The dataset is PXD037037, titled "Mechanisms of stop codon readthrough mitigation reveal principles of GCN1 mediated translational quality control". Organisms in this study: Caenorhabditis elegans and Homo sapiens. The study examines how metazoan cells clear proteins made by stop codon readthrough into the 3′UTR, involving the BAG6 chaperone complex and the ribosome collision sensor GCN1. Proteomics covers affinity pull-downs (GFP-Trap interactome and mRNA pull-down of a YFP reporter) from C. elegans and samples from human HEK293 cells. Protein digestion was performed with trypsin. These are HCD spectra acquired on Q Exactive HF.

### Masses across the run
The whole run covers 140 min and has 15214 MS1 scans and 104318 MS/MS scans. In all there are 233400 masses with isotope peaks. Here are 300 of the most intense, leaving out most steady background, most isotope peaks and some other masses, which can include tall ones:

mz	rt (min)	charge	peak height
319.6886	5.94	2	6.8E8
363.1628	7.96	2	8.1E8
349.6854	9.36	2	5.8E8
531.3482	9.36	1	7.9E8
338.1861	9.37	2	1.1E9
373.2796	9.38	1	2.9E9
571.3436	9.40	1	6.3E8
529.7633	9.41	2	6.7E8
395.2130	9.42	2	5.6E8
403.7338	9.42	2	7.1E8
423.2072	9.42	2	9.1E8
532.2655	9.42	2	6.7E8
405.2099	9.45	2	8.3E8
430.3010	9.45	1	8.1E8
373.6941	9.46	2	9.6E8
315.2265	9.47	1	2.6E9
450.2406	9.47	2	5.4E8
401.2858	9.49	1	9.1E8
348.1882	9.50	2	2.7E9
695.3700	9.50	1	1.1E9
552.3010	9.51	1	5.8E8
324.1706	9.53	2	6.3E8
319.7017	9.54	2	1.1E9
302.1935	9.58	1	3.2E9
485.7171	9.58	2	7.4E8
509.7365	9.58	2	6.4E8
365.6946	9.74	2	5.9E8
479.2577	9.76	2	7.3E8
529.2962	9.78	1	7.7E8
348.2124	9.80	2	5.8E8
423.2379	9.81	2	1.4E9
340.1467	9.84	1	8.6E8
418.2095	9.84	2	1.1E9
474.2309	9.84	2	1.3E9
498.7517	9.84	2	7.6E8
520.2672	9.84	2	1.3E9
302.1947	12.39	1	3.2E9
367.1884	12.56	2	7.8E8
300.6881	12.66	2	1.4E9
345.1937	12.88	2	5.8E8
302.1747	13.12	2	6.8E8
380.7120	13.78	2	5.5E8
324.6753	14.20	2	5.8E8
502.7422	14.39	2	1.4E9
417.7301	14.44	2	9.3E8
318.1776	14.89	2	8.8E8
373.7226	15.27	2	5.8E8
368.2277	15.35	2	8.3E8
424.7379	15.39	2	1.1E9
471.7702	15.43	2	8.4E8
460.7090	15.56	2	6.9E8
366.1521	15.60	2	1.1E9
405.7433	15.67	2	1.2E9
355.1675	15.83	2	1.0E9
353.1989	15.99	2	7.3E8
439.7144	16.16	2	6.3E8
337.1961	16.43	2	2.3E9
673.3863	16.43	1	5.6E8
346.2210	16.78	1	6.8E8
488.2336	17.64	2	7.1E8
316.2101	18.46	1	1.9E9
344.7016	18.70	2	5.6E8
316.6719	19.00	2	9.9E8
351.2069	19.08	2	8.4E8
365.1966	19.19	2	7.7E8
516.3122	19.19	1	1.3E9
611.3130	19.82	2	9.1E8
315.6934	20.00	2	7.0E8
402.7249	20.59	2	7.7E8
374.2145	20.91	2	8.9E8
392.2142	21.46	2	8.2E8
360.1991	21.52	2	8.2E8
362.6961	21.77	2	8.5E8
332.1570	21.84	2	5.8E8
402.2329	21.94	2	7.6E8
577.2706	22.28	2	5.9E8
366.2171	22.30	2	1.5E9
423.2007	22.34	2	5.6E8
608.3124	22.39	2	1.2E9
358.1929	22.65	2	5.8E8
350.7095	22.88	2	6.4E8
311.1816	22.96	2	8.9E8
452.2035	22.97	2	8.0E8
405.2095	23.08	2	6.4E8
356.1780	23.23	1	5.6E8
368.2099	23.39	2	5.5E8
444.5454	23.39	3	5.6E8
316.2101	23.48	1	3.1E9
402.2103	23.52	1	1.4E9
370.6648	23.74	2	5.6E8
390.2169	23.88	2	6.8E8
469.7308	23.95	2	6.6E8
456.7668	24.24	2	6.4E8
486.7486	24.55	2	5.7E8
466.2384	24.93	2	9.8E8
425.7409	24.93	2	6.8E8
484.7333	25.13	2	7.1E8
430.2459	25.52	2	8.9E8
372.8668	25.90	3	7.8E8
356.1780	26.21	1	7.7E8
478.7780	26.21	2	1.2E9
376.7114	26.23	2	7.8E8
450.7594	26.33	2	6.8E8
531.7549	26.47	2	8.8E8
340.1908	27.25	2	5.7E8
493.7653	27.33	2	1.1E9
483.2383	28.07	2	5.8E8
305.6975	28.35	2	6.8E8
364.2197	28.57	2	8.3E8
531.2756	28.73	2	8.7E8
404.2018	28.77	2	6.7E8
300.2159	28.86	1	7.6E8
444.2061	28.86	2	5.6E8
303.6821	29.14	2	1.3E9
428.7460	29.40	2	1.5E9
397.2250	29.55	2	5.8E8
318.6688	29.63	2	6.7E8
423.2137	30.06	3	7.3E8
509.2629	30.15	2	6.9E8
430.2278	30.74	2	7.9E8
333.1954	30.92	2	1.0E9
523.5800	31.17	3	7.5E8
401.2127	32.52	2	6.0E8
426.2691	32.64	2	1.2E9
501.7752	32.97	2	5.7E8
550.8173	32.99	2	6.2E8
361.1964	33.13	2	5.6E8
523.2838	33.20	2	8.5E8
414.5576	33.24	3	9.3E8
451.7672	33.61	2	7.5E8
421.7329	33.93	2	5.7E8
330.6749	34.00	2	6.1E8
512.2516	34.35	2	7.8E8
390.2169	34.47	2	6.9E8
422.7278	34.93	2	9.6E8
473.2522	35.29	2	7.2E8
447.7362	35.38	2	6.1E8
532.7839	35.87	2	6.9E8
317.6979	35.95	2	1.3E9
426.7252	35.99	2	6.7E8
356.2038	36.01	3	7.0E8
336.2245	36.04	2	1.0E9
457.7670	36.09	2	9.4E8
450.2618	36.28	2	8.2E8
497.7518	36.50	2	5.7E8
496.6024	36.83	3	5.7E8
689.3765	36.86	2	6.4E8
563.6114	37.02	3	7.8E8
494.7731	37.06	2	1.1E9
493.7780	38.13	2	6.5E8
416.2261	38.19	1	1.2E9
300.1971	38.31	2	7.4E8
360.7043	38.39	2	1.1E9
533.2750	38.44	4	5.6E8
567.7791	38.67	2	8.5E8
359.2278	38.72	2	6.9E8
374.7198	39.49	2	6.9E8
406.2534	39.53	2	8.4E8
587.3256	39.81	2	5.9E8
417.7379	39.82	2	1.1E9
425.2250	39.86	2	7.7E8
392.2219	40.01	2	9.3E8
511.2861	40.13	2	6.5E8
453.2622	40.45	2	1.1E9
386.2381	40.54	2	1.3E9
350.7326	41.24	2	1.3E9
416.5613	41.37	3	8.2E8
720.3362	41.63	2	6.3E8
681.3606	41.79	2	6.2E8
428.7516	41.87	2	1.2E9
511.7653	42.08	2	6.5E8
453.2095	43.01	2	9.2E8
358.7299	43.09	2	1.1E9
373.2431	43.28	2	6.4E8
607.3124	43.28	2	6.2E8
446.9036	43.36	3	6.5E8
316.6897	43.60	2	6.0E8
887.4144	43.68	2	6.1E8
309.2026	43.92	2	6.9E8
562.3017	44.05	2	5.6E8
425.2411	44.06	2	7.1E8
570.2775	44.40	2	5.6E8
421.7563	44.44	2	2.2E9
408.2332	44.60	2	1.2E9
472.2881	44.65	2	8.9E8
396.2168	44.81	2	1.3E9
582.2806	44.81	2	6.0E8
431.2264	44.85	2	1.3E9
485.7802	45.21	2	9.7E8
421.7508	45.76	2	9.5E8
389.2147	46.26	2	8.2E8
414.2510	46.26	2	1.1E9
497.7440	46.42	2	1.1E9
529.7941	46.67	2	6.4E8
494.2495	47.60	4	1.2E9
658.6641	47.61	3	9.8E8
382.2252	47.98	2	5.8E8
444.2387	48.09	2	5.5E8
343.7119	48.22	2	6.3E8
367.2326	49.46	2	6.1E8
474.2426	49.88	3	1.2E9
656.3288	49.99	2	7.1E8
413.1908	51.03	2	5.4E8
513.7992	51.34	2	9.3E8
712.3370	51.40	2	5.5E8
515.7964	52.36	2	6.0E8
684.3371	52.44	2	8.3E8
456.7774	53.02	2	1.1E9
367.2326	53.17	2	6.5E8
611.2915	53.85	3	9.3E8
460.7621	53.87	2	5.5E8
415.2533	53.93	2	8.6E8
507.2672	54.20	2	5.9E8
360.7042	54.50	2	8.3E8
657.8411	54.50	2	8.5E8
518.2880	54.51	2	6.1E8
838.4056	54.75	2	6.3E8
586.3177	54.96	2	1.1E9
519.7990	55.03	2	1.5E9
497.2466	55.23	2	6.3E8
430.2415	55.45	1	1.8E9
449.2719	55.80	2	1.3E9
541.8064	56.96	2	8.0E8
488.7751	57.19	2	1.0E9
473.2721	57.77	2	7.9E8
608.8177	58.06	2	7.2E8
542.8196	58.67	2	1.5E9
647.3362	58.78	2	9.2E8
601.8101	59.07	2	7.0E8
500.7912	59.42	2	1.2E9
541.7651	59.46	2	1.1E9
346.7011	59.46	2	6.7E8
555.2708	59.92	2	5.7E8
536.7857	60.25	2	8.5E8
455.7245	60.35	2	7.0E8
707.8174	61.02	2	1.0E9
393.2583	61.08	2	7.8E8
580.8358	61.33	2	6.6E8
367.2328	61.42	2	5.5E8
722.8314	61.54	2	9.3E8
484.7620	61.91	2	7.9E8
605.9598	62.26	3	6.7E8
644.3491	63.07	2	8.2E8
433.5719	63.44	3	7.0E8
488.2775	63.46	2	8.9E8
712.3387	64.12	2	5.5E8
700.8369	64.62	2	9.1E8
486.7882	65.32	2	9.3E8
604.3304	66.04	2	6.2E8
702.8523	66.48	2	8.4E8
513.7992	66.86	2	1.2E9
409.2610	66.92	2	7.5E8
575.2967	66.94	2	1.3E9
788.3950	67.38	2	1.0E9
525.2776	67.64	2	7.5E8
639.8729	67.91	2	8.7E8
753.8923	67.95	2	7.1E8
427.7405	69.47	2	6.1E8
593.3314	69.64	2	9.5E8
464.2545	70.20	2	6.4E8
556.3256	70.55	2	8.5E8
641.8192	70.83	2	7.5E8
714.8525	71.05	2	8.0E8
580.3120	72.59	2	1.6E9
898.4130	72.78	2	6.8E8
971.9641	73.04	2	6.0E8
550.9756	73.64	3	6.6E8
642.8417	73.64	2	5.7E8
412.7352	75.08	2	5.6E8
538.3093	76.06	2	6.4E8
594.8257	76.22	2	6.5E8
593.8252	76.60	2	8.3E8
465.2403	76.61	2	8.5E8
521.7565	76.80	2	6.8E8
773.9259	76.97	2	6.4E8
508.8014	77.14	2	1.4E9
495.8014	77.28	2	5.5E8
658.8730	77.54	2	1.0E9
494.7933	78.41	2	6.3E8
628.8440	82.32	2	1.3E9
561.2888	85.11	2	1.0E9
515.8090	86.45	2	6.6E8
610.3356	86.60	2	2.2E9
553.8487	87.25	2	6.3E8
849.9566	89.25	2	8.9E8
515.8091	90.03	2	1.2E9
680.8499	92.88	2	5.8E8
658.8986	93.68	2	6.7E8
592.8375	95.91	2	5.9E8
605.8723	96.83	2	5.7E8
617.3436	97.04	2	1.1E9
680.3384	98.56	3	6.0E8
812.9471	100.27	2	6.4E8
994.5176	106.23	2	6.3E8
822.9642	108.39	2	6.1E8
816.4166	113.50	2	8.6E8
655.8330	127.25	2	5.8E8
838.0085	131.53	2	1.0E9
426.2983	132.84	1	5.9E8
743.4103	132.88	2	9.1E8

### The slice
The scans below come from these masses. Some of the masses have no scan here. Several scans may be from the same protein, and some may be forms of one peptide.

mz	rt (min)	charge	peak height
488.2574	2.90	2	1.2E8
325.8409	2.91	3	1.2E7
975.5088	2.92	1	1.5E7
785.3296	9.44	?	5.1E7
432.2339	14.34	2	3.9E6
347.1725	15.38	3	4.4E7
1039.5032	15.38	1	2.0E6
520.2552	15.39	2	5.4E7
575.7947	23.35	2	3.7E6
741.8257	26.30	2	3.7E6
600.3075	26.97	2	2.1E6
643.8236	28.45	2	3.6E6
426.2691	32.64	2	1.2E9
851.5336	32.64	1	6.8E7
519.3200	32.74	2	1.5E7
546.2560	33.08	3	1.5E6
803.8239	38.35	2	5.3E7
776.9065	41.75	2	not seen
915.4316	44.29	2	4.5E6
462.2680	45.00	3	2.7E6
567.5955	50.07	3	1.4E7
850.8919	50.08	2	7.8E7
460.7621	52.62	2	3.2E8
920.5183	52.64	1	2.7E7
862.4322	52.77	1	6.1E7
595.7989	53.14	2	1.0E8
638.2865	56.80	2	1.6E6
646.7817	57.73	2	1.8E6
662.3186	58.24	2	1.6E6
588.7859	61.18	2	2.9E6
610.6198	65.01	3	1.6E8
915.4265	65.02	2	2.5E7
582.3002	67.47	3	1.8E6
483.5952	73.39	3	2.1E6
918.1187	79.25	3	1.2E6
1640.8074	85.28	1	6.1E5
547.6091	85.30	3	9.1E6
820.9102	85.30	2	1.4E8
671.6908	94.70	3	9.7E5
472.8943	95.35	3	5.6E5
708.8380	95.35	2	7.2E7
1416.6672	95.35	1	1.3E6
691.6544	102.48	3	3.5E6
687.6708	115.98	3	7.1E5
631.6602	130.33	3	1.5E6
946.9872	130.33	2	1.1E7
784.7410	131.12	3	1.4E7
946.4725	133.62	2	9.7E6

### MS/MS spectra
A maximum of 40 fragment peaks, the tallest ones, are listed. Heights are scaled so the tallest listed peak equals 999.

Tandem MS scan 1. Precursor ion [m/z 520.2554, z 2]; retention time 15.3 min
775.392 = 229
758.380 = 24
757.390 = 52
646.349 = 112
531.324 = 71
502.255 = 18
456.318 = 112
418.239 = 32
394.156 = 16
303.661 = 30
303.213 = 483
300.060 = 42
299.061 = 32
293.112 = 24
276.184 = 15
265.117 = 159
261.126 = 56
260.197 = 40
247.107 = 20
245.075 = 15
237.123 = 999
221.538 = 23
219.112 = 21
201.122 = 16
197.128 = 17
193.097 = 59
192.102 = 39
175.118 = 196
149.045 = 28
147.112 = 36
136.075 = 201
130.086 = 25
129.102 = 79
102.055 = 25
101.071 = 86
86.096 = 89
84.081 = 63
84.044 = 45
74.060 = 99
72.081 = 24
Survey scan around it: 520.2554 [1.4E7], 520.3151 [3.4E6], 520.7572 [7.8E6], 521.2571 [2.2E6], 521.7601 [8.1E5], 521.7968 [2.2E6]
First choice: TYEDIDKR, probability 99%
Interpreted peaks: 74.060 (a1); 84.044 (E-H2O immonium); 84.081 (K-NH3 immonium); 86.096 (L/I immonium); 102.055 (E immonium); 136.075 (Y immonium); 175.118 (y1); 237.123 (a2); 245.075 (int. ED); 247.107 (b2-H2O); 265.117 (b2); 293.112 (int. YE); 303.213 (y2); 394.156 (b3); 418.239 (y3); 531.324 (y4); 646.349 (y5); 775.392 (y6)

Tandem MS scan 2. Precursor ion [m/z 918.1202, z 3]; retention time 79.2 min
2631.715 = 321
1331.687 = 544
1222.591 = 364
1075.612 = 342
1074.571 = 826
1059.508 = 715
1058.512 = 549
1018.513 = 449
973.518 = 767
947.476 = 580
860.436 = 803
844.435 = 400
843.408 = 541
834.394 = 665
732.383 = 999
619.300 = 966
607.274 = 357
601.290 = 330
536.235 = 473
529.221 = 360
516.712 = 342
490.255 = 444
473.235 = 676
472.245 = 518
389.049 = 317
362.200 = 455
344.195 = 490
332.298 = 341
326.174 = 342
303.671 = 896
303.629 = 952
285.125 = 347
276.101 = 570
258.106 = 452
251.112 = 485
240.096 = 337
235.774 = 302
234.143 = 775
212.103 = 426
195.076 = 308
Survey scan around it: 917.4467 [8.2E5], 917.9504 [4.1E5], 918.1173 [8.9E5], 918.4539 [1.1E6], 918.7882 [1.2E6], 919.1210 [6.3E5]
First choice: YAK(+58.01)DALNLAQM(+15.99)QEQTLQLEQQSK, probability 70%
Interpreted peaks: 234.143 (y2); 240.096 (int. QE-H2O); 258.106 (int. QE); 276.101 (int. QM(+15.99)); 362.200 (y3); 472.245 (y4-H2O); 473.235 (y4-NH3); 490.255 (y4); 536.235 (b4); 601.290 (y5-H2O); 607.274 (b5); 619.300 (y5); 732.383 (y6); 834.394 (b7); 843.408 (y7-NH3); 860.436 (y7); 947.476 (b8); 973.518 (y8); 1018.513 (b9); 1058.512 (b18-H2O^2); 1074.571 (y9)

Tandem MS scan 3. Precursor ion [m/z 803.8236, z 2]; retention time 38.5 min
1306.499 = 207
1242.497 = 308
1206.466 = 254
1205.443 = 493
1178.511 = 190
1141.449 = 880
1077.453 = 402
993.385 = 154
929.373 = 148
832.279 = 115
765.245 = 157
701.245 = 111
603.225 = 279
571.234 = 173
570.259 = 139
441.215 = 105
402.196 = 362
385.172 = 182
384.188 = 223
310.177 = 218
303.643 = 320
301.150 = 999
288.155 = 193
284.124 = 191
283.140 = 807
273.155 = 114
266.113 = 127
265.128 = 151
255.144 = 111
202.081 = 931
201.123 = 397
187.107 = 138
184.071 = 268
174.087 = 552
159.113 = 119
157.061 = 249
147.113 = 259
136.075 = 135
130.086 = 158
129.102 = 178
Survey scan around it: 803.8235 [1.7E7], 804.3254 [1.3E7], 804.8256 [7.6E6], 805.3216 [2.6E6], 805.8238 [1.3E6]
First choice: NSVTPDM(+15.99)M(+15.99)EEMYK, probability 99%
Interpreted peaks: 129.102 (y1-H2O); 130.086 (y1-NH3); 136.075 (Y immonium); 147.113 (y1); 159.113 (int. SV-CO); 174.087 (a2); 184.071 (b2-H2O); 187.107 (int. SV); 201.123 (int. VT); 202.081 (b2); 273.155 (a3); 283.140 (b3-H2O); 284.124 (b3-NH3); 288.155 (int. SVT); 301.150 (b3); 310.177 (y2); 384.188 (b4-H2O); 385.172 (b4-NH3); 402.196 (b4); 441.215 (y3); 570.259 (y4); 571.234 (y9-CH4SO^2); 603.225 (y9^2); 765.245 (int. PDM(+15.99)M(+15.99)EE); 929.373 (y7-CH4SO); 993.385 (y7); 1141.449 (y9-CH4SO); 1205.443 (y9); 1242.497 (y10-CH4SO); 1306.499 (y10)

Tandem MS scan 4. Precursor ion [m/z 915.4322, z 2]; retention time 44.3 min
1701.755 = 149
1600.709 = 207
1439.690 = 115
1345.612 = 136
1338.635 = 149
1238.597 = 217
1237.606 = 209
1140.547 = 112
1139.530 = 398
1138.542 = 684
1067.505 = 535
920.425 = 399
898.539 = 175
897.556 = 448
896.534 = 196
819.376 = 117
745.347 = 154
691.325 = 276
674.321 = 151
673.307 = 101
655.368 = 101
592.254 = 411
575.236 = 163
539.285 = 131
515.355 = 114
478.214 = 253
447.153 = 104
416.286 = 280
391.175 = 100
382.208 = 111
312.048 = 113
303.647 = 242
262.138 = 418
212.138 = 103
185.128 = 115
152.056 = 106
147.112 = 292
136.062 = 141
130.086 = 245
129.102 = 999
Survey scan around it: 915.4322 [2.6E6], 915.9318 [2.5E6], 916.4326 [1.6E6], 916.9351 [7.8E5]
First choice: no confident match

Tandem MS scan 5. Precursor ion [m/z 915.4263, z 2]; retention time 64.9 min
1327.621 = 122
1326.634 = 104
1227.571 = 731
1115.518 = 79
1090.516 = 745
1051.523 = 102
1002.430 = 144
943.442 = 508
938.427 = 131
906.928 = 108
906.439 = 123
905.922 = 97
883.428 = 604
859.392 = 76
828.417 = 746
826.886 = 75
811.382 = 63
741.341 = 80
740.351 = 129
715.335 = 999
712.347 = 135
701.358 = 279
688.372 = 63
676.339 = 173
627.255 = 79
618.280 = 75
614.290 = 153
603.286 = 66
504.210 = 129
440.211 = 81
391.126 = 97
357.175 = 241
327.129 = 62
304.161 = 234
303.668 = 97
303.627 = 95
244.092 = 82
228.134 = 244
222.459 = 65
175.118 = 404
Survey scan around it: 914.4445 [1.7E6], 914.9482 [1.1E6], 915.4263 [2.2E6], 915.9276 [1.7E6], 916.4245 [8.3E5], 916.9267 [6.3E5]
First choice: INEM(+15.99)VHFDLPGQEER, probability 99%
Interpreted peaks: 175.118 (y1); 228.134 (b2); 244.092 (int. NE); 304.161 (y2); 357.175 (b3); 391.126 (int. NEM(+15.99)); 440.211 (b4-CH4SO); 504.210 (b4); 603.286 (b5); 614.290 (y10^2); 618.280 (y5); 676.339 (b6-CH4SO); 715.335 (y6); 811.382 (y7-NH3); 828.417 (y7); 883.428 (p-CH4SO^2); 938.427 (b8-CH4SO); 943.442 (y8); 1002.430 (b8); 1051.523 (b9-CH4SO); 1090.516 (y9); 1115.518 (b9); 1227.571 (y10); 1326.634 (y11)

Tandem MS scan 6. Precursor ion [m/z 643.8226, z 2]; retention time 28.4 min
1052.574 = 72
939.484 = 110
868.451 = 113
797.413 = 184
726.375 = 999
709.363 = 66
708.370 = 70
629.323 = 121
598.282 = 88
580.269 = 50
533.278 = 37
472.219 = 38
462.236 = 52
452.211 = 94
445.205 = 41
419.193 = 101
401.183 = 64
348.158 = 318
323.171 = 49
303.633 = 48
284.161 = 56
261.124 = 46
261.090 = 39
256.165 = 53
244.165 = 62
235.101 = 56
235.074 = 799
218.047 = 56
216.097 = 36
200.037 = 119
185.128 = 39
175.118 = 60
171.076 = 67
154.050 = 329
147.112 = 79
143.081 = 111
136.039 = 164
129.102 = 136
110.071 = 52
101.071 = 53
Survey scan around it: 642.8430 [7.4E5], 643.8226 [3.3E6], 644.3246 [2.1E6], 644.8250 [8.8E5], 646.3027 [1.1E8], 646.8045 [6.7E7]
First choice: SM(+15.99)LAAAPPQEQK, probability 99%
Interpreted peaks: 101.071 (Q immonium); 129.102 (y1-H2O); 143.081 (int. AA); 147.112 (y1); 171.076 (b2-CH4SO); 185.128 (int. LA); 235.074 (b2); 256.165 (int. LAA); 261.124 (int. M(+15.99)L); 284.161 (b3-CH4SO); 323.171 (int. PPQ); 348.158 (b3); 401.183 (b4-H2O); 419.193 (b4); 452.211 (int. PPQE); 472.219 (b5-H2O); 580.269 (int. PPQEQ); 629.323 (y5); 708.370 (y6-H2O); 726.375 (y6); 797.413 (y7); 868.451 (y8); 939.484 (y9); 1052.574 (y10)

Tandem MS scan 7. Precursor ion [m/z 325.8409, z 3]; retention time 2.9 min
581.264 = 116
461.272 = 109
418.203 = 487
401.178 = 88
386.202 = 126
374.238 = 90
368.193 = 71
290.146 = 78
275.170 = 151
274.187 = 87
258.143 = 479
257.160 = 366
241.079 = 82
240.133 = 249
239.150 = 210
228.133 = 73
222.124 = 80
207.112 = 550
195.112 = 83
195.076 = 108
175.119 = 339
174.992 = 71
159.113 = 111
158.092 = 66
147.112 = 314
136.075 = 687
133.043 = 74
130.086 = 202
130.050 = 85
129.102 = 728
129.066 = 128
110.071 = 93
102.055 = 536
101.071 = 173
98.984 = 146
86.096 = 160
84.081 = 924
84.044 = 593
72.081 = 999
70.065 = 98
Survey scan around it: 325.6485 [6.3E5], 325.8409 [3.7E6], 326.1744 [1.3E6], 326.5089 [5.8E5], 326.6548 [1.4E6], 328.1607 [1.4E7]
First choice: KQEESVQK, probability 99%
Interpreted peaks: 72.081 (V immonium); 84.044 (E-H2O immonium); 84.081 (K-NH3 immonium); 101.071 (Q immonium); 102.055 (E immonium); 129.102 (y1-H2O); 130.086 (y1-NH3); 147.112 (y1); 239.150 (b2-H2O); 240.133 (b2-NH3); 257.160 (b2); 258.143 (y2-NH3); 275.170 (y2); 368.193 (b3-H2O); 374.238 (y3); 386.202 (b3); 461.272 (y4)

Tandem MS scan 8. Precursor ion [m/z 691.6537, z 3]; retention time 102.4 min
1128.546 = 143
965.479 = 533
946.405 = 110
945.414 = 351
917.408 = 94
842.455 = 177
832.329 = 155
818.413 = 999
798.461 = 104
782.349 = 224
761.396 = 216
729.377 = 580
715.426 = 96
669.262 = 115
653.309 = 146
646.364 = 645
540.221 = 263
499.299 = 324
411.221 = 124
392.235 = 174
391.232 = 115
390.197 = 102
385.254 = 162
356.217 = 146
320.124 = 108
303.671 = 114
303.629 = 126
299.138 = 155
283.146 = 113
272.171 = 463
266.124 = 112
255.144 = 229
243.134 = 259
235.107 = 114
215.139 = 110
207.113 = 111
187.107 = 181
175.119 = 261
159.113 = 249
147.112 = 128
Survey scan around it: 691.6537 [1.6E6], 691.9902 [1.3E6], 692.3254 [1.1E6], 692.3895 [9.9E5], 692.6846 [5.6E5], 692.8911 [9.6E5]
First choice: IC(+57.02)HQ(+0.98)IEYYFGDFNLPR, probability 95%
Interpreted peaks: 175.119 (y1); 215.139 (int. Q(+0.98)I-CO); 243.134 (int. Q(+0.98)I); 255.144 (y2-NH3); 272.171 (y2); 320.124 (int. FGD); 385.254 (y3); 499.299 (y4); 540.221 (b4); 646.364 (y5); 653.309 (b5); 761.396 (y6); 782.349 (b6); 818.413 (y7); 945.414 (b7); 965.479 (y8); 1128.546 (y9)

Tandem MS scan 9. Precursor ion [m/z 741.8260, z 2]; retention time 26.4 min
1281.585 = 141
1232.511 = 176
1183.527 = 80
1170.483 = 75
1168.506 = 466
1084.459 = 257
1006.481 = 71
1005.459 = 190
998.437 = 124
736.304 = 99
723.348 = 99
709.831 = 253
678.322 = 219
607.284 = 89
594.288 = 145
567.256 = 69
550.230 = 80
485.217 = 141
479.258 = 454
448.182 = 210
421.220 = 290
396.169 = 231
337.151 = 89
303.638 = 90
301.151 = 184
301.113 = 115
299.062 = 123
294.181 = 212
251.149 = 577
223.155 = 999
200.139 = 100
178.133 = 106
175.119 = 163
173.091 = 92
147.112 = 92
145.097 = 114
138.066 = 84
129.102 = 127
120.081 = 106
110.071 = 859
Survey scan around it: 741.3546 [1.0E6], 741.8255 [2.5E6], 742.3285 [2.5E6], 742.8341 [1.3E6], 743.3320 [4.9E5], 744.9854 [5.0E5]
First choice: HIM(+31.99)GQNVADYM(+15.99)R, probability 40%
Interpreted peaks: 110.071 (H immonium); 175.119 (y1); 223.155 (a2); 251.149 (b2); 396.169 (b3-H2O); 421.220 (y3-CH4SO); 485.217 (y3); 607.284 (y5-CH4SO); 709.831 (p-CH4SO^2); 998.437 (b9); 1168.506 (y10-CH4SO); 1232.511 (y10); 1281.585 (y11-CH4SO)

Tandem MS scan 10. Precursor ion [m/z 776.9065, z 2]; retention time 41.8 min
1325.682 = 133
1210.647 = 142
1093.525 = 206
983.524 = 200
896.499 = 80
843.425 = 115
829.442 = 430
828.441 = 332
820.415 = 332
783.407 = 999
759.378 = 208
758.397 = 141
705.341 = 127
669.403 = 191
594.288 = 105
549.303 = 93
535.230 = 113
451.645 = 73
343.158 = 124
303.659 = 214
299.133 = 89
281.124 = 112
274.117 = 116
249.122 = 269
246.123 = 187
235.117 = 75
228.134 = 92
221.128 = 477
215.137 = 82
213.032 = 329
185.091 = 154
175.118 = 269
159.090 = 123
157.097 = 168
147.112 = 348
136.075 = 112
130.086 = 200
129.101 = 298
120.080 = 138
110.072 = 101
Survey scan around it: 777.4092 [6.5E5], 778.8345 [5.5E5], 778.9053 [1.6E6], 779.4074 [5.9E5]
First choice: GAVDGGLSIPHSTK(+58.01)R, probability 70%
Interpreted peaks: 110.072 (H immonium); 175.118 (y1); 228.134 (b3); 343.158 (b4); 549.303 (y4); 783.407 (y6); 896.499 (y7); 983.524 (y8); 1210.647 (y11); 1325.682 (y12)

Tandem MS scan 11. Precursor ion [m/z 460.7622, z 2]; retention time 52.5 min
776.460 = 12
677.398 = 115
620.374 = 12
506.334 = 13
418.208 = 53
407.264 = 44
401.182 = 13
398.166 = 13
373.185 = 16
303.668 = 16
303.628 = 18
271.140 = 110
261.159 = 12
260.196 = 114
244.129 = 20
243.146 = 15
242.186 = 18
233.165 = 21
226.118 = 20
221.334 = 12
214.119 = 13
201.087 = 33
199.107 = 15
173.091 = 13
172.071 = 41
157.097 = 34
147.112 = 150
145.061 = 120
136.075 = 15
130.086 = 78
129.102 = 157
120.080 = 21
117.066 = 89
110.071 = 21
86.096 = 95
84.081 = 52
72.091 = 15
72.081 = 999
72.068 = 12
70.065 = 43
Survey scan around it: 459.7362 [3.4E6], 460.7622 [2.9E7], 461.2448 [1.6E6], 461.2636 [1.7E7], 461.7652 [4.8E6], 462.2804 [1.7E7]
First choice: SGVGNVFIK, probability 99%
Interpreted peaks: 72.081 (V immonium); 84.081 (K-NH3 immonium); 86.096 (L/I immonium); 117.066 (a2); 120.080 (F immonium); 129.102 (y1-H2O); 130.086 (y1-NH3); 145.061 (b2); 147.112 (y1); 157.097 (int. GV); 172.071 (int. GN); 214.119 (int. NV); 226.118 (b3-H2O); 233.165 (int. FI-CO); 242.186 (y2-H2O); 244.129 (b3); 260.196 (y2); 261.159 (int. FI); 271.140 (int. VGN); 398.166 (b5-NH3); 407.264 (y3); 418.208 (int. GNVF); 506.334 (y4); 620.374 (y5); 677.398 (y6); 776.460 (y7)

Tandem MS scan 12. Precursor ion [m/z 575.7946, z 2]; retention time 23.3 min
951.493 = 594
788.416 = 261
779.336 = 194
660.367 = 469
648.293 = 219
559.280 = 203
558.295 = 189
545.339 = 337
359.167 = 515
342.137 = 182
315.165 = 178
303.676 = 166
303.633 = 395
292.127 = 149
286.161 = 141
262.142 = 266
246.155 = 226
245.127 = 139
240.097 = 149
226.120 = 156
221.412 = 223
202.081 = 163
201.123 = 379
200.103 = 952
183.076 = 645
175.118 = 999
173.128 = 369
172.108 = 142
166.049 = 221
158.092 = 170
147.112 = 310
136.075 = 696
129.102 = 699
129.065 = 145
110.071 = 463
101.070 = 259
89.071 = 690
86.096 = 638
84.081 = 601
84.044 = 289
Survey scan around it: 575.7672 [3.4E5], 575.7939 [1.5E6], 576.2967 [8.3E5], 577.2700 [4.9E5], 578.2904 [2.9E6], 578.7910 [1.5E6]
First choice: AQYQDK(+58.01)LAR, probability 75%
Interpreted peaks: 84.044 (Q-NH3 immonium); 86.096 (L/I immonium); 101.070 (Q immonium); 136.075 (Y immonium); 158.092 (y1-NH3); 172.108 (a2); 175.118 (y1); 183.076 (b2-NH3); 200.103 (b2); 246.155 (y2); 292.127 (int. QY); 545.339 (y4); 660.367 (y5); 951.493 (y7)

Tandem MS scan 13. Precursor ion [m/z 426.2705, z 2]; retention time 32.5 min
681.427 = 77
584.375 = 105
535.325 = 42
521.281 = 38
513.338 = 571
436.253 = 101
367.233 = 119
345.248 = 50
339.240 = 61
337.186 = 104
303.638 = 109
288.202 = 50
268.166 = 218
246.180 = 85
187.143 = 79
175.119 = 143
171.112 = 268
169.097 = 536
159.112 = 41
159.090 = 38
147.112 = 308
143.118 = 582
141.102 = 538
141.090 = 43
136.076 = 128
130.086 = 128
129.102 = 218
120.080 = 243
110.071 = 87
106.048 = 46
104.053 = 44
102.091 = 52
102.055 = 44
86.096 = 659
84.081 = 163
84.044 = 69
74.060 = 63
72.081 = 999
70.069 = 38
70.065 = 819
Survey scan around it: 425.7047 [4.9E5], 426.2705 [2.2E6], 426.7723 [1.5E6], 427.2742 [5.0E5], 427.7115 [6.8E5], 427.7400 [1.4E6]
First choice: VAPAPAVVK, probability 99%
Interpreted peaks: 70.065 (P immonium); 72.081 (V immonium); 84.081 (K-NH3 immonium); 129.102 (y1-H2O); 130.086 (y1-NH3); 141.102 (int. AP-CO); 143.118 (a2); 147.112 (y1); 169.097 (int. AP); 171.112 (b2); 246.180 (y2); 268.166 (b3); 337.186 (int. APAP); 345.248 (y3); 367.233 (int. PAVV); 436.253 (b5); 513.338 (y5); 535.325 (int. PAPAVV); 584.375 (y6); 681.427 (y7)

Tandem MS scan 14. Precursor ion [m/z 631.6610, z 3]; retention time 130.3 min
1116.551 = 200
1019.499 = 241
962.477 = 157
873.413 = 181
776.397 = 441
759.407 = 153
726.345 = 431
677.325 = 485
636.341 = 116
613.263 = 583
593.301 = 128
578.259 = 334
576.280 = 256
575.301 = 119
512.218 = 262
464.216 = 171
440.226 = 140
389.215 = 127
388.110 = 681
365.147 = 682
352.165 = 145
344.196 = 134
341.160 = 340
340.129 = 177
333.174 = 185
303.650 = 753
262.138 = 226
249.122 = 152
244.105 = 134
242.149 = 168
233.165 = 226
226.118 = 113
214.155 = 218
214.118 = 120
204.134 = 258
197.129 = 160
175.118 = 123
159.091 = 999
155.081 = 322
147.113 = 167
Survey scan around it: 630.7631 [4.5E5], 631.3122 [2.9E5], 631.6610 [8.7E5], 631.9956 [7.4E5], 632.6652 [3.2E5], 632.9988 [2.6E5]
First choice: QIFFGLAPGWVVNMADK, probability 99%
Interpreted peaks: 147.113 (y1); 155.081 (int. PG); 159.091 (W immonium); 214.118 (int. VN); 214.155 (a2); 226.118 (int. APG); 242.149 (b2); 244.105 (int. GW); 262.138 (y2); 333.174 (y3); 341.160 (int. PGW); 352.165 (int. FFG); 389.215 (b3); 440.226 (int. PGWV); 464.216 (y4); 575.301 (b5-H2O); 576.280 (b5-NH3); 578.259 (y5); 593.301 (b5); 677.325 (y6); 759.407 (b7-H2O); 776.397 (y7); 962.477 (y8); 1019.499 (y9); 1116.551 (y10)

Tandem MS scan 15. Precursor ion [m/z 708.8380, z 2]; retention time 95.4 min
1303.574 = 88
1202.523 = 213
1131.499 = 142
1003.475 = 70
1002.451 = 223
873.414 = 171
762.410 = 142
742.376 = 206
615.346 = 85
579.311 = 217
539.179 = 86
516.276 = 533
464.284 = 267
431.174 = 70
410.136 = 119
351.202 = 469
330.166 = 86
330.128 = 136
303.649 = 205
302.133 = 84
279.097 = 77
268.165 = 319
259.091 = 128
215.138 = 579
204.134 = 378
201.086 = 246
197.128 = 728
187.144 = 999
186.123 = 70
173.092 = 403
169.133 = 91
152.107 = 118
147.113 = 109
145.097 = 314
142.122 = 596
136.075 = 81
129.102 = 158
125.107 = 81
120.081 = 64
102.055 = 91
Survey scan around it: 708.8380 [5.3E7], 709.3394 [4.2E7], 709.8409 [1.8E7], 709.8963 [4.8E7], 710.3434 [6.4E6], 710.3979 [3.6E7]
First choice: ITAEEMYDIFGK, probability 99%
Interpreted peaks: 102.055 (E immonium); 120.081 (F immonium); 129.102 (y1-H2O); 136.075 (Y immonium); 145.097 (int. TA-CO); 147.113 (y1); 173.092 (int. TA); 186.123 (y2-H2O); 187.144 (a2); 197.128 (b2-H2O); 201.086 (int. AE); 204.134 (y2); 215.138 (b2); 259.091 (int. EE); 268.165 (b3-H2O); 279.097 (int. YD); 302.133 (int. TAE); 330.128 (int. AEE); 351.202 (y3); 410.136 (int. MYD); 431.174 (int. TAEE); 464.284 (y4); 539.179 (int. EMYD); 579.311 (y5); 742.376 (y6); 873.414 (y7); 1002.451 (y8); 1131.499 (y9); 1303.574 (y11)

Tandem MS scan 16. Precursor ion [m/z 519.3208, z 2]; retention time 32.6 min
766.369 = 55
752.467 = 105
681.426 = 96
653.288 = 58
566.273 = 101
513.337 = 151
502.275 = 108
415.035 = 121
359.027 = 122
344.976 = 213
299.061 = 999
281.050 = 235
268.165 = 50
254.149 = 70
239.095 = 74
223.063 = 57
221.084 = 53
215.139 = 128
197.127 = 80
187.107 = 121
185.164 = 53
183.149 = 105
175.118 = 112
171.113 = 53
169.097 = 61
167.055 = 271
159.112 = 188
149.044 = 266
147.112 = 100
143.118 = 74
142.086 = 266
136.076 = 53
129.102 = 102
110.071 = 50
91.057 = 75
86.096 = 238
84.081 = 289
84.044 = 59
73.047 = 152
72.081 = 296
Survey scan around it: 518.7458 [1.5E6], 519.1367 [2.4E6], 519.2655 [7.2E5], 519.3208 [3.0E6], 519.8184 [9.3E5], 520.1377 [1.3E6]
First choice: K(+58.01)VAPAPAVVK, probability 40%
Interpreted peaks: 72.081 (V immonium); 84.081 (K-NH3 immonium); 129.102 (y1-H2O); 147.112 (y1); 159.112 (a1); 254.149 (b5-H2O^2); 268.165 (b2-H2O); 513.337 (y5); 681.426 (y7); 752.467 (y8)

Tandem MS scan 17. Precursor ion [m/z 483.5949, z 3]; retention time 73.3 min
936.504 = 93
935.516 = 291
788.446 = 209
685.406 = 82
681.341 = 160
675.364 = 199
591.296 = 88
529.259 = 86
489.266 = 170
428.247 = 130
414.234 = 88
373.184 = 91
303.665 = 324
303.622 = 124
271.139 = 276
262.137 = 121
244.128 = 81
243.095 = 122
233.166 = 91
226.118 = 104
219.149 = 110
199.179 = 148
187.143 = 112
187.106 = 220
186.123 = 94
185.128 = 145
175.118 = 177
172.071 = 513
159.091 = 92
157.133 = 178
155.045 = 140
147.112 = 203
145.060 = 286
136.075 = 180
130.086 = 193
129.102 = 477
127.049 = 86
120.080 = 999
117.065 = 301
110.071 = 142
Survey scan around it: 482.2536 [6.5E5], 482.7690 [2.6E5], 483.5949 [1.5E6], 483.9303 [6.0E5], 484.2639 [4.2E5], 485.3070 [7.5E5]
Compared with scan 11, the neutral mass is about 528.25 Da heavier. Shared peaks include scan 11's b2, b3 and y1. Shifted by that mass: scan 11's y2 to 788.446 (y6 here), y3 to 935.516 (y7 here).
First choice: SGVGNVFIK(+58.01)NLDK, probability 75%
Interpreted peaks: 117.065 (a2); 120.080 (F immonium); 127.049 (b2-H2O); 129.102 (y1-H2O); 130.086 (y1-NH3); 145.060 (b2); 147.112 (y1); 172.071 (int. GN); 226.118 (b3-H2O); 244.128 (b3); 262.137 (y2); 271.139 (int. VGN); 414.234 (int. IK(+58.01)N); 489.266 (y4); 529.259 (int. K(+58.01)NLD); 675.364 (y5); 788.446 (y6); 935.516 (y7)

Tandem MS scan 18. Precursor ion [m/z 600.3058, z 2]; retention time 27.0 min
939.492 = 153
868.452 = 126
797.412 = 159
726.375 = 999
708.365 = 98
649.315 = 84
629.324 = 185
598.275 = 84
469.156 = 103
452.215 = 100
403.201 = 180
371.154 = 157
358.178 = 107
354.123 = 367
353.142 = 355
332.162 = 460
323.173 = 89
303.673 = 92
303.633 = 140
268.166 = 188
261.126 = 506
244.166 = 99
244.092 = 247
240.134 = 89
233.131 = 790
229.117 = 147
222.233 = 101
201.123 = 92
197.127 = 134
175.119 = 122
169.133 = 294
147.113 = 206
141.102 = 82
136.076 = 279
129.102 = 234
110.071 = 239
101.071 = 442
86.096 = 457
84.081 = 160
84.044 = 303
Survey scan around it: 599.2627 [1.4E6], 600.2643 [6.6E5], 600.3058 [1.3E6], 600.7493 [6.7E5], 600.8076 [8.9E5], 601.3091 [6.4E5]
Relative to scan 6, the neutral mass is about 87.03 Da lighter. The peaks in common include that scan's y1, y5, y6, y7, y8 and y9. Moved by the same mass: scan 6's b3 to 261.126 (b2 here), b4 to 332.162 (b3 here).
First choice: M(+15.99)LAAAPPQEQK, probability 99%
Interpreted peaks: 84.044 (E-H2O immonium); 84.081 (K-NH3 immonium); 86.096 (L/I immonium); 101.071 (Q immonium); 129.102 (y1-H2O); 147.113 (y1); 197.127 (b2-CH4SO); 233.131 (a2); 240.134 (int. AAP); 261.126 (b2); 268.166 (b3-CH4SO); 323.173 (int. PPQ); 332.162 (b3); 403.201 (b4); 452.215 (int. PPQE); 629.324 (y5); 708.365 (y6-H2O); 726.375 (y6); 797.412 (y7); 868.452 (y8); 939.492 (y9)

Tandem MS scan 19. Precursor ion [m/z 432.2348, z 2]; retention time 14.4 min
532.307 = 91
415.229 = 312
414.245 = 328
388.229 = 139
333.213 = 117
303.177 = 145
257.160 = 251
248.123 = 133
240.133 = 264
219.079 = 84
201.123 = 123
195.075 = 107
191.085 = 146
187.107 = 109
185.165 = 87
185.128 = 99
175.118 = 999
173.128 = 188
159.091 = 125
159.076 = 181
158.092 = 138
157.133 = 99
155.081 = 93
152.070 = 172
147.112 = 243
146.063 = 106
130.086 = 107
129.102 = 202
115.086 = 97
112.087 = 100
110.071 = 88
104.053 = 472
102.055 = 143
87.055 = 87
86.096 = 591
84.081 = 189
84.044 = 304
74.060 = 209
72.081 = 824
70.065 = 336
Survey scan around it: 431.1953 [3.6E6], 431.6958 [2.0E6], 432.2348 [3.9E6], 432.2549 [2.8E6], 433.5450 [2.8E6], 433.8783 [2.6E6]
First choice: MSLAQK(+58.01)K, probability 70%
Interpreted peaks: 84.044 (Q-NH3 immonium); 84.081 (K-NH3 immonium); 86.096 (L/I immonium); 104.053 (M immonium); 129.102 (y1-H2O); 130.086 (y1-NH3); 147.112 (y1); 191.085 (a2); 219.079 (b2); 333.213 (y2); 532.307 (y4)

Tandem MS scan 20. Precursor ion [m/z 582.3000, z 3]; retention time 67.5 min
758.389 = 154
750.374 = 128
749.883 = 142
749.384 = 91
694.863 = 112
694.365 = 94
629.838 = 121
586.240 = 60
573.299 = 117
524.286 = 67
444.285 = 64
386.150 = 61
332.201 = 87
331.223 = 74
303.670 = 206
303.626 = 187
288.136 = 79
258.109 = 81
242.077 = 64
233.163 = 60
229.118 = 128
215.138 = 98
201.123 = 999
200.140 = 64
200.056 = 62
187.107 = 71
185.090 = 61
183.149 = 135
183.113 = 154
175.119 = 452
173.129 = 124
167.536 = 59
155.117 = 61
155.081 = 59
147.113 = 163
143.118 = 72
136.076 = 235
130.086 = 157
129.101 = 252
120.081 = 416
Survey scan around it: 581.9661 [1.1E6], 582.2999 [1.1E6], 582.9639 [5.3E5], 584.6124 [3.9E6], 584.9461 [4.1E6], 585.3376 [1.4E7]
First choice: DLQELSIQVEEERR at M+1, probability 90%
Interpreted peaks: 175.119 (y1); 201.123 (a2); 229.118 (b2); 258.109 (int. QE); 331.223 (y2); 573.299 (y9^2); 629.838 (y10^2); 694.365 (y11^2); 694.863 (y11^2 isotope); 749.384 (y12-H2O^2); 749.883 (y12-NH3^2); 758.389 (y12^2)

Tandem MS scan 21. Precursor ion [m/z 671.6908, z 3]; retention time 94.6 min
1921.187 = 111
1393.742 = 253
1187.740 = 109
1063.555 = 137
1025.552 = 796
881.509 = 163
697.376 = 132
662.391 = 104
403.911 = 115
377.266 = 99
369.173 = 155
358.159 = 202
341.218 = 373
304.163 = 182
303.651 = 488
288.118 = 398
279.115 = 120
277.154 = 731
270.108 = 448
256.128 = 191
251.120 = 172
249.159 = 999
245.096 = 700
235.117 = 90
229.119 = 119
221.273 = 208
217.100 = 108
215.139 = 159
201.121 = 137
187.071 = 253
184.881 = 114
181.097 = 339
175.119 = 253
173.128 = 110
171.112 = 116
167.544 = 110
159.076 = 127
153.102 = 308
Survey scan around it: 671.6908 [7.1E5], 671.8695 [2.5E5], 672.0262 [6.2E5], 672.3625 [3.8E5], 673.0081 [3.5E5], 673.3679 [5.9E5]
First choice: LYVPM(+15.99)PTGIPHENIFIR, probability 90%
Interpreted peaks: 175.119 (y1); 249.159 (a2); 256.128 (int. PTG); 277.154 (b2); 662.391 (y5); 697.376 (y12^2); 1025.552 (y8); 1393.742 (y12)

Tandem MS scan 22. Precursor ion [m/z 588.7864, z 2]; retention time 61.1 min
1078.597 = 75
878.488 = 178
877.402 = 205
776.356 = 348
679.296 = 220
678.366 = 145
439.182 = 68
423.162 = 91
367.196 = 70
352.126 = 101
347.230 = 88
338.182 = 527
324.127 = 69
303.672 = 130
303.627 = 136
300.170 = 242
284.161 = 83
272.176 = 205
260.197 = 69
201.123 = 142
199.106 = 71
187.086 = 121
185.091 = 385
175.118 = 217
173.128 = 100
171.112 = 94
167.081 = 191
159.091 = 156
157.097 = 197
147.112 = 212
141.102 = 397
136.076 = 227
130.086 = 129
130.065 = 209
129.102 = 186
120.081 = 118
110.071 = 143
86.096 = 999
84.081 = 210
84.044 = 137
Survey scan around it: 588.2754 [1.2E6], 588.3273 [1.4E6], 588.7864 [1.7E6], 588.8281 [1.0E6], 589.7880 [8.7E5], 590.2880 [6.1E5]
First choice: LWTPPEDYR, probability 99%
Interpreted peaks: 84.044 (E-H2O immonium); 86.096 (L/I immonium); 136.076 (Y immonium); 159.091 (W immonium); 171.112 (int. TP-CO); 175.118 (y1); 199.106 (int. TP); 272.176 (a2); 300.170 (b2); 338.182 (y2); 439.182 (int. PPED); 679.296 (y5); 776.356 (y6); 877.402 (y7)

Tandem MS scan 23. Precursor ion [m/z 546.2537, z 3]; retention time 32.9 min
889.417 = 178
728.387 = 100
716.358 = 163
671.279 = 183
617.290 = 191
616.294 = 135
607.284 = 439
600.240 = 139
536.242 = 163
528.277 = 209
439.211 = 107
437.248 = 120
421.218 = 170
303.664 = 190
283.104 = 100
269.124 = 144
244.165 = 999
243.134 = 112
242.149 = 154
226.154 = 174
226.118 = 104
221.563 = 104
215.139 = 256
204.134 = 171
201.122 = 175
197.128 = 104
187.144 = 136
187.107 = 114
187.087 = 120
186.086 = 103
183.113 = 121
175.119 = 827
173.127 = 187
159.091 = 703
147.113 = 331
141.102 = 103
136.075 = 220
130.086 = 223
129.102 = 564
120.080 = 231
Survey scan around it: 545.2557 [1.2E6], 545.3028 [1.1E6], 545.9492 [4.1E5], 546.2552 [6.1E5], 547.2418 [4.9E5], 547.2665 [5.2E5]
First choice: K(+58.01)HIMGQNVADYM(+15.99)R, probability 35%
Interpreted peaks: 136.075 (Y immonium); 175.119 (y1); 421.218 (y3-CH4SO); 437.248 (b3); 600.240 (y4); 607.284 (y5-CH4SO); 671.279 (y5)

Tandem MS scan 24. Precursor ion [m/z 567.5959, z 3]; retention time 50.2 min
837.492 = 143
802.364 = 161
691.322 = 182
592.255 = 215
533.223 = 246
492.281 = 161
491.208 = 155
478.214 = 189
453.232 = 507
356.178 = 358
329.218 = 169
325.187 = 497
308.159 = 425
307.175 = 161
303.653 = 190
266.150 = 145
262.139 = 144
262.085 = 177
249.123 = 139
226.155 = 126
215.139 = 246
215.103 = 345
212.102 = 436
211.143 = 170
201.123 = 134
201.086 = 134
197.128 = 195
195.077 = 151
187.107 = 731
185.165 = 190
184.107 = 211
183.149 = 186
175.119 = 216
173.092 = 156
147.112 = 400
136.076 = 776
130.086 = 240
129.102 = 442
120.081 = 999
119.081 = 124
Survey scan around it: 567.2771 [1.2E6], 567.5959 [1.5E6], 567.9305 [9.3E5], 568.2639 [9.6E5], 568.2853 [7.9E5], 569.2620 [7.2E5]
First choice: TC(+57.02)TTVAFTQVNSEDK, probability 90%
Interpreted peaks: 120.081 (F immonium); 129.102 (y1-H2O); 130.086 (y1-NH3); 147.112 (y1); 262.085 (b2); 262.139 (y2); 478.214 (y4); 592.255 (y5); 691.322 (y6); 802.364 (y7-NH3)

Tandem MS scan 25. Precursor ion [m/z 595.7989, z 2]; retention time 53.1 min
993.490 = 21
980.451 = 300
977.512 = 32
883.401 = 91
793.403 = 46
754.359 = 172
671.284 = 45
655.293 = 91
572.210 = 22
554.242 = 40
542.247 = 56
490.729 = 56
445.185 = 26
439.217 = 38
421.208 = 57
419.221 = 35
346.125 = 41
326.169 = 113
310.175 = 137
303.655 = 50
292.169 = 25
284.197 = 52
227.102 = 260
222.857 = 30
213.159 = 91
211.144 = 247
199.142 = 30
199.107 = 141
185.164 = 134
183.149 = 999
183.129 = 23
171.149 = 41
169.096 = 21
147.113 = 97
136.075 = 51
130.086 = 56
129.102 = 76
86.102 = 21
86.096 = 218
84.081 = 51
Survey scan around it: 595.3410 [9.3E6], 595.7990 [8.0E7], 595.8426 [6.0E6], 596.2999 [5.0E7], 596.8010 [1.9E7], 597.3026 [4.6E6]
First choice: PLPEVTDEYK, probability 99%
Interpreted peaks: 84.081 (K-NH3 immonium); 86.096 (L/I immonium); 129.102 (y1-H2O); 130.086 (y1-NH3); 136.075 (Y immonium); 147.113 (y1); 183.149 (a2); 199.107 (int. PE-CO); 211.144 (b2); 227.102 (int. PE); 310.175 (y2); 326.169 (int. PEV); 346.125 (int. TDE); 421.208 (y3-H2O); 439.217 (y3); 490.729 (y8^2); 542.247 (int. PEVTD); 554.242 (y4); 655.293 (y5); 671.284 (int. PEVTDE); 754.359 (y6); 883.401 (y7); 980.451 (y8)

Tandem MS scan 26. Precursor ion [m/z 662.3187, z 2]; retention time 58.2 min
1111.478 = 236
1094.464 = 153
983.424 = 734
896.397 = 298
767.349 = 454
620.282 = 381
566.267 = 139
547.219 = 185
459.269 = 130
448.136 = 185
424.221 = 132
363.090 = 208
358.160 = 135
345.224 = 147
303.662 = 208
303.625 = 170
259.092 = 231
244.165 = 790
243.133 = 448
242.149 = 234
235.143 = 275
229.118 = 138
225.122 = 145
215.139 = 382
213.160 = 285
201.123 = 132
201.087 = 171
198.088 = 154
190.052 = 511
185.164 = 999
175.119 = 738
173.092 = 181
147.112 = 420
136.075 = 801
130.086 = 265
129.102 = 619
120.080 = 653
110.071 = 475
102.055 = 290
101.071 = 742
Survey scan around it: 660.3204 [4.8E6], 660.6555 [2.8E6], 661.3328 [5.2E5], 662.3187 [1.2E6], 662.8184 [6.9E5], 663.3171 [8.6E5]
First choice: VLQSEFC(+57.02)N(+0.98)AVR, probability 99%
Interpreted peaks: 101.071 (Q immonium); 102.055 (E immonium); 120.080 (F immonium); 175.119 (y1); 185.164 (a2); 213.160 (b2); 345.224 (y3); 620.282 (y5); 767.349 (y6); 896.397 (y7); 983.424 (y8); 1094.464 (y9-NH3); 1111.478 (y9)

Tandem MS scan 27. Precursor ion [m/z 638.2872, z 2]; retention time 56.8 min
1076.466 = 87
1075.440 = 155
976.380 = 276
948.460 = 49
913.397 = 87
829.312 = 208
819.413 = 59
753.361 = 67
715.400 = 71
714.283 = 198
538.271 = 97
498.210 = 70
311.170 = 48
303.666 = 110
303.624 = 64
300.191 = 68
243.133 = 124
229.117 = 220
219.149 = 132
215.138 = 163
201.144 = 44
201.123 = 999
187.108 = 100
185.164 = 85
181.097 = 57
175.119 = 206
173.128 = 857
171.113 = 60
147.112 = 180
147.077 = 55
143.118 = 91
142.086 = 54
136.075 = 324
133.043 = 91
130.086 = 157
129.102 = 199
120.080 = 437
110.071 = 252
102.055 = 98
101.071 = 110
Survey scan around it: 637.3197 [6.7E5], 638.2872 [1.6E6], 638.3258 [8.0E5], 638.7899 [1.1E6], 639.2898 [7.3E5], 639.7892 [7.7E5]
First choice: SIVFDSEYC(+57.02)R, probability 99%
Interpreted peaks: 102.055 (E immonium); 120.080 (F immonium); 133.043 (C(cam) immonium); 136.075 (Y immonium); 173.128 (a2); 175.119 (y1); 201.123 (b2); 300.191 (b3); 498.210 (y3); 714.283 (y5); 829.312 (y6); 976.380 (y7); 1075.440 (y8)

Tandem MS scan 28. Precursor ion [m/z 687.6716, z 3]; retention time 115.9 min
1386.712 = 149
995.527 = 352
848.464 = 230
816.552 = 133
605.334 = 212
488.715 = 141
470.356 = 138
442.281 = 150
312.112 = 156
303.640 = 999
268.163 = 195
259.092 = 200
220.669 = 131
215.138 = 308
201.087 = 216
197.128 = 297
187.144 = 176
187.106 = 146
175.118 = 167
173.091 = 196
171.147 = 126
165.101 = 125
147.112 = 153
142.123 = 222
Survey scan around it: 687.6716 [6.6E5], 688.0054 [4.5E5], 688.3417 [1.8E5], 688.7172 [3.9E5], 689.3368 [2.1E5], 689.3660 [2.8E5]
First choice: ITAEEMYDIFGK(+58.01)YGPIR, probability 40%
Interpreted peaks: 173.091 (int. TA); 175.118 (y1); 187.144 (a2); 197.128 (b2-H2O); 201.087 (int. AE); 215.138 (b2); 259.092 (int. EE); 268.163 (b3-H2O); 442.281 (y4); 605.334 (y5); 848.464 (y7); 995.527 (y8); 1386.712 (y11)

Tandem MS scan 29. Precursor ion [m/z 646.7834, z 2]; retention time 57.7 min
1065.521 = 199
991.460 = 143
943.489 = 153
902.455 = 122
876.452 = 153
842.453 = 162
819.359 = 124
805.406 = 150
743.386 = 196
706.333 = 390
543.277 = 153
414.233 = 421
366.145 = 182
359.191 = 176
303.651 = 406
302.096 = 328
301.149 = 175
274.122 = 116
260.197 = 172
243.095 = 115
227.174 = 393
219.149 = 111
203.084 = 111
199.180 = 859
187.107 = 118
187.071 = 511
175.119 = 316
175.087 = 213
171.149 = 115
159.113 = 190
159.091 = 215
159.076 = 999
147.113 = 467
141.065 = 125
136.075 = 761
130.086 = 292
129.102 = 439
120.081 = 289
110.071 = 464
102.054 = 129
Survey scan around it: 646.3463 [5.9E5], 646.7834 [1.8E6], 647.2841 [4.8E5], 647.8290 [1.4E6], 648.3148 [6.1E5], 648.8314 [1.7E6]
First choice: DADDAVYELD(-18.01)GK, probability 90%
Interpreted peaks: 102.054 (E immonium); 129.102 (y1-H2O); 130.086 (y1-NH3); 136.075 (Y immonium); 147.113 (y1); 159.076 (a2); 187.071 (b2); 187.107 (y2-NH3); 301.149 (y3); 302.096 (b3); 414.233 (y4); 543.277 (y5); 706.333 (y6); 805.406 (y7); 876.452 (y8); 991.460 (y9)

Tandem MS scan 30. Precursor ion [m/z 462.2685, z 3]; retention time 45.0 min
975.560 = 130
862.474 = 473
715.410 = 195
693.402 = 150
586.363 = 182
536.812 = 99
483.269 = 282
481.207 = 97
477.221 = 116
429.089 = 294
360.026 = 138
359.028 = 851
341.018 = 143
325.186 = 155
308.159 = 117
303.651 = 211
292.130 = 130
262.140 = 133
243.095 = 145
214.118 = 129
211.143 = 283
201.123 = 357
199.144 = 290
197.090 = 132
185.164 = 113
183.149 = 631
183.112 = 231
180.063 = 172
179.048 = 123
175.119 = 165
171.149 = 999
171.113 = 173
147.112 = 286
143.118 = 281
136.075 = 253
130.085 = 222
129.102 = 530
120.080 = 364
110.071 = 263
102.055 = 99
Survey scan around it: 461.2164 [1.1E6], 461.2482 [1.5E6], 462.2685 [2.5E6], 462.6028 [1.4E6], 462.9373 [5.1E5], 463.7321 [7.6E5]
First choice: VVNPLFEK(+58.01)RPK, probability 70%
Interpreted peaks: 102.055 (E immonium); 120.080 (F immonium); 129.102 (y1-H2O); 130.085 (y1-NH3); 147.112 (y1); 171.149 (a2); 199.144 (b2); 325.186 (int. NPL); 536.812 (y8^2); 586.363 (y4); 715.410 (y5); 862.474 (y6); 975.560 (y7)

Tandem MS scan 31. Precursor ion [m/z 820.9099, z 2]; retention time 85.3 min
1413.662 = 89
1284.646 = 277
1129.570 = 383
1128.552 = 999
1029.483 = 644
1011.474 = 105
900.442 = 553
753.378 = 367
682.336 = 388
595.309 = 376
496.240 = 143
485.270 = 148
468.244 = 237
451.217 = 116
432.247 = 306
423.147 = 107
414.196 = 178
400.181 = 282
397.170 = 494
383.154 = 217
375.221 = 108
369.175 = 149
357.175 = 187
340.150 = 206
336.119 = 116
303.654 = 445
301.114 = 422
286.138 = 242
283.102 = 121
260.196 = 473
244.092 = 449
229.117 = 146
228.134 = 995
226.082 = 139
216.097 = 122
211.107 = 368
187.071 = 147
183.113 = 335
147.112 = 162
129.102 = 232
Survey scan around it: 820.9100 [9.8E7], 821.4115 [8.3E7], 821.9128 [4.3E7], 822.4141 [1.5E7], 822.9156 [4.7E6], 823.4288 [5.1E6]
First choice: LNEGVVEFASYGDLK, probability 99%
Interpreted peaks: 129.102 (y1-H2O); 147.112 (y1); 187.071 (int. EG); 211.107 (b2-NH3); 216.097 (int. NE-CO); 226.082 (int. NE-H2O); 228.134 (b2); 229.117 (int. VE); 244.092 (int. NE); 260.196 (y2); 283.102 (int. NEG-H2O); 286.138 (int. EGV); 301.114 (int. NEG); 336.119 (int. YGD); 340.150 (b3-NH3); 357.175 (b3); 375.221 (y3); 397.170 (b4-NH3); 400.181 (int. NEGV); 414.196 (b4); 423.147 (int. SYGD); 432.247 (y4); 496.240 (b5-NH3); 595.309 (y5); 682.336 (y6); 753.378 (y7); 900.442 (y8); 1011.474 (y9-H2O); 1029.483 (y9); 1128.552 (y10); 1284.646 (y12)

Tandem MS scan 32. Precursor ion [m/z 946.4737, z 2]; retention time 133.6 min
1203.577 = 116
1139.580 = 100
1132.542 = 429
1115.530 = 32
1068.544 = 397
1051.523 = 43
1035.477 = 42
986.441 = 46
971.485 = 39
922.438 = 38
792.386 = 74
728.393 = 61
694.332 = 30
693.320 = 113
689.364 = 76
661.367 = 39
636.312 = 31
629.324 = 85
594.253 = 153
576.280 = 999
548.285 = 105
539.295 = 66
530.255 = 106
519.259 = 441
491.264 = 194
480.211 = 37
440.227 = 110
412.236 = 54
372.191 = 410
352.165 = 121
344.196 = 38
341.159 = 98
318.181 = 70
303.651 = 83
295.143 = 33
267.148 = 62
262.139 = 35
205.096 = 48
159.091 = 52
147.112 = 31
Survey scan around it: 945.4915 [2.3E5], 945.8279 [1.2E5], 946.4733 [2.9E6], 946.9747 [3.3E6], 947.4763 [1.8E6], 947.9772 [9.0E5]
First choice: (-17.03)-QIFFGLAPGWVVNM(+15.99)ADK, probability 99%
Interpreted peaks: 147.112 (y1); 159.091 (W immonium); 205.096 (int. FG); 262.139 (y2); 267.148 (int. FF-CO); 295.143 (int. FF); 318.181 (int. FGL); 341.159 (int. PGW); 344.196 (a3); 352.165 (int. FFG); 372.191 (b3); 440.227 (int. PGWV); 480.211 (y4); 491.264 (a4); 519.259 (b4); 530.255 (y5-CH4SO); 539.295 (int. PGWVV); 548.285 (a5); 576.280 (b5); 594.253 (y5); 629.324 (y6-CH4SO); 661.367 (a6); 689.364 (b6); 693.320 (y6); 728.393 (y7-CH4SO); 792.386 (y7); 971.485 (y9-CH4SO); 1068.544 (y10-CH4SO); 1132.542 (y10); 1139.580 (y11-CH4SO); 1203.577 (y11)

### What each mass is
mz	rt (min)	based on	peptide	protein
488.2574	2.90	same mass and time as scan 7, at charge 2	KQEESVQK	ATAD3A (or a close relative)
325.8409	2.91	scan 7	KQEESVQK	ATAD3A (or a close relative)
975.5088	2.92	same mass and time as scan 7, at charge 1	KQEESVQK	ATAD3A (or a close relative)
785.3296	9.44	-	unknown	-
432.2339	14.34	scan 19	MSLAQK(+58.01)K (uncertain)	RPL5, if the peptide is right
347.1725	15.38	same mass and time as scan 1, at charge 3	TYEDIDKR	MRPS22
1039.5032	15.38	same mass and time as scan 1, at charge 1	TYEDIDKR	MRPS22
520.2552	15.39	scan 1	TYEDIDKR	MRPS22
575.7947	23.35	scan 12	AQYQDK(+58.01)LAR (uncertain)	ATAD3A (or a close relative), if the peptide is right
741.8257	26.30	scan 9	HIM(+31.99)GQNVADYM(+15.99)R (only a guess)	RPL5, if the peptide is right
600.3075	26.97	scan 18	M(+15.99)LAAAPPQEQK	PABPC4
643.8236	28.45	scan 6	SM(+15.99)LAAAPPQEQK	PABPC4
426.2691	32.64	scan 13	VAPAPAVVK	RPL7A
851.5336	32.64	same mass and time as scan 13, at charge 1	VAPAPAVVK	RPL7A
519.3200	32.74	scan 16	K(+58.01)VAPAPAVVK (only a guess)	RPL7A, if the peptide is right
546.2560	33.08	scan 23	K(+58.01)HIMGQNVADYM(+15.99)R (only a guess)	RPL5, if the peptide is right
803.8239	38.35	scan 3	NSVTPDM(+15.99)M(+15.99)EEMYK	RPL5
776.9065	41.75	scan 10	GAVDGGLSIPHSTK(+58.01)R (uncertain)	RPL5, if the peptide is right
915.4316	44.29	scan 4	unknown	-
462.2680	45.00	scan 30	VVNPLFEK(+58.01)RPK (uncertain)	RPL7A, if the peptide is right
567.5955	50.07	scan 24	TC(+57.02)TTVAFTQVNSEDK	RPL7A
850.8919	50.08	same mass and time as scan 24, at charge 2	TC(+57.02)TTVAFTQVNSEDK	RPL7A
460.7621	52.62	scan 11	SGVGNVFIK	PABPC4 (or a close relative)
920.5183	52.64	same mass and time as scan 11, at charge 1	SGVGNVFIK	PABPC4 (or a close relative)
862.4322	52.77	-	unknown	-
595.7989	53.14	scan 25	PLPEVTDEYK	SSB
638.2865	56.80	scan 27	SIVFDSEYC(+57.02)R	PEG10
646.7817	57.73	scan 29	DADDAVYELD(-18.01)GK	SRSF5
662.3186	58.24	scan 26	VLQSEFC(+57.02)N(+0.98)AVR	LIN7C
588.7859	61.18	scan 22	LWTPPEDYR	MRPL13
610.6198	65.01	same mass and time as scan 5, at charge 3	INEM(+15.99)VHFDLPGQEER	ATAD3A
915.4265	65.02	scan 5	INEM(+15.99)VHFDLPGQEER	ATAD3A
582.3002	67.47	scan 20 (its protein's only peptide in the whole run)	DLQELSIQVEEERR at M+1	ZMAT5 (rests on one peptide)
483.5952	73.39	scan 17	SGVGNVFIK(+58.01)NLDK (uncertain)	PABPC4, if the peptide is right
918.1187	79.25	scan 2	YAK(+58.01)DALNLAQM(+15.99)QEQTLQLEQQSK (uncertain)	ATAD3A, if the peptide is right
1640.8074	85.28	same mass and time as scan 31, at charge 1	LNEGVVEFASYGDLK	SRSF5
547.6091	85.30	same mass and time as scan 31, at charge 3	LNEGVVEFASYGDLK	SRSF5
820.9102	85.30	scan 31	LNEGVVEFASYGDLK	SRSF5
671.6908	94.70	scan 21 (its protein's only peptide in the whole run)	LYVPM(+15.99)PTGIPHENIFIR	ABHD13 (rests on one peptide)
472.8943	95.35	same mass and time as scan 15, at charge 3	ITAEEMYDIFGK	SF3B6
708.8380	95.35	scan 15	ITAEEMYDIFGK	SF3B6
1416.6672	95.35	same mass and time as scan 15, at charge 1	ITAEEMYDIFGK	SF3B6
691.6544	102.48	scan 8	IC(+57.02)HQ(+0.98)IEYYFGDFNLPR	SSB
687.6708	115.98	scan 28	ITAEEMYDIFGK(+58.01)YGPIR (only a guess)	SF3B6, if the peptide is right
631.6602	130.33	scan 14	QIFFGLAPGWVVNMADK	MRPL15
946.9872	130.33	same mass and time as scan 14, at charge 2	QIFFGLAPGWVVNMADK	MRPL15
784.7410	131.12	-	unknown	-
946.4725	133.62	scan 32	(-17.03)-QIFFGLAPGWVVNM(+15.99)ADK	MRPL15

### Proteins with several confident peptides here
- Scans 5 and 7: 2 peptides of ATPase family AAA domain-containing protein 3A (ATAD3A, Q9NVI7, Homo sapiens). These scans cover residues 158-165 and 467-481 of its 586 residues. 1 of the peptides could also come from a close relative. Scans 2 and 12 may belong here too.
- Scans 6, 11 and 18: 3 peptides of Polyadenylate-binding protein 4 (PABPC4, Q13310, Homo sapiens). These scans cover residues 96-104 and 557-568 of its 644 residues. 1 of the peptides could also come from a close relative. Scan 17 may belong here too.
- Scans 8 and 25: 2 peptides of Lupus La protein (SSB, P05455, Homo sapiens). These scans cover residues 17-32 and 96-105 of its 408 residues.
- Scans 13 and 24: 2 peptides of Large ribosomal subunit protein eL8 (RPL7A, P62424, Homo sapiens). These scans cover residues 12-20 and 198-212 of its 266 residues. Scans 16 and 30 may belong here too.
- Scans 29 and 31: 2 peptides of Serine/arginine-rich splicing factor 5 (SRSF5, Q13243, Homo sapiens). These scans cover residues 49-60 and 144-158 of its 272 residues.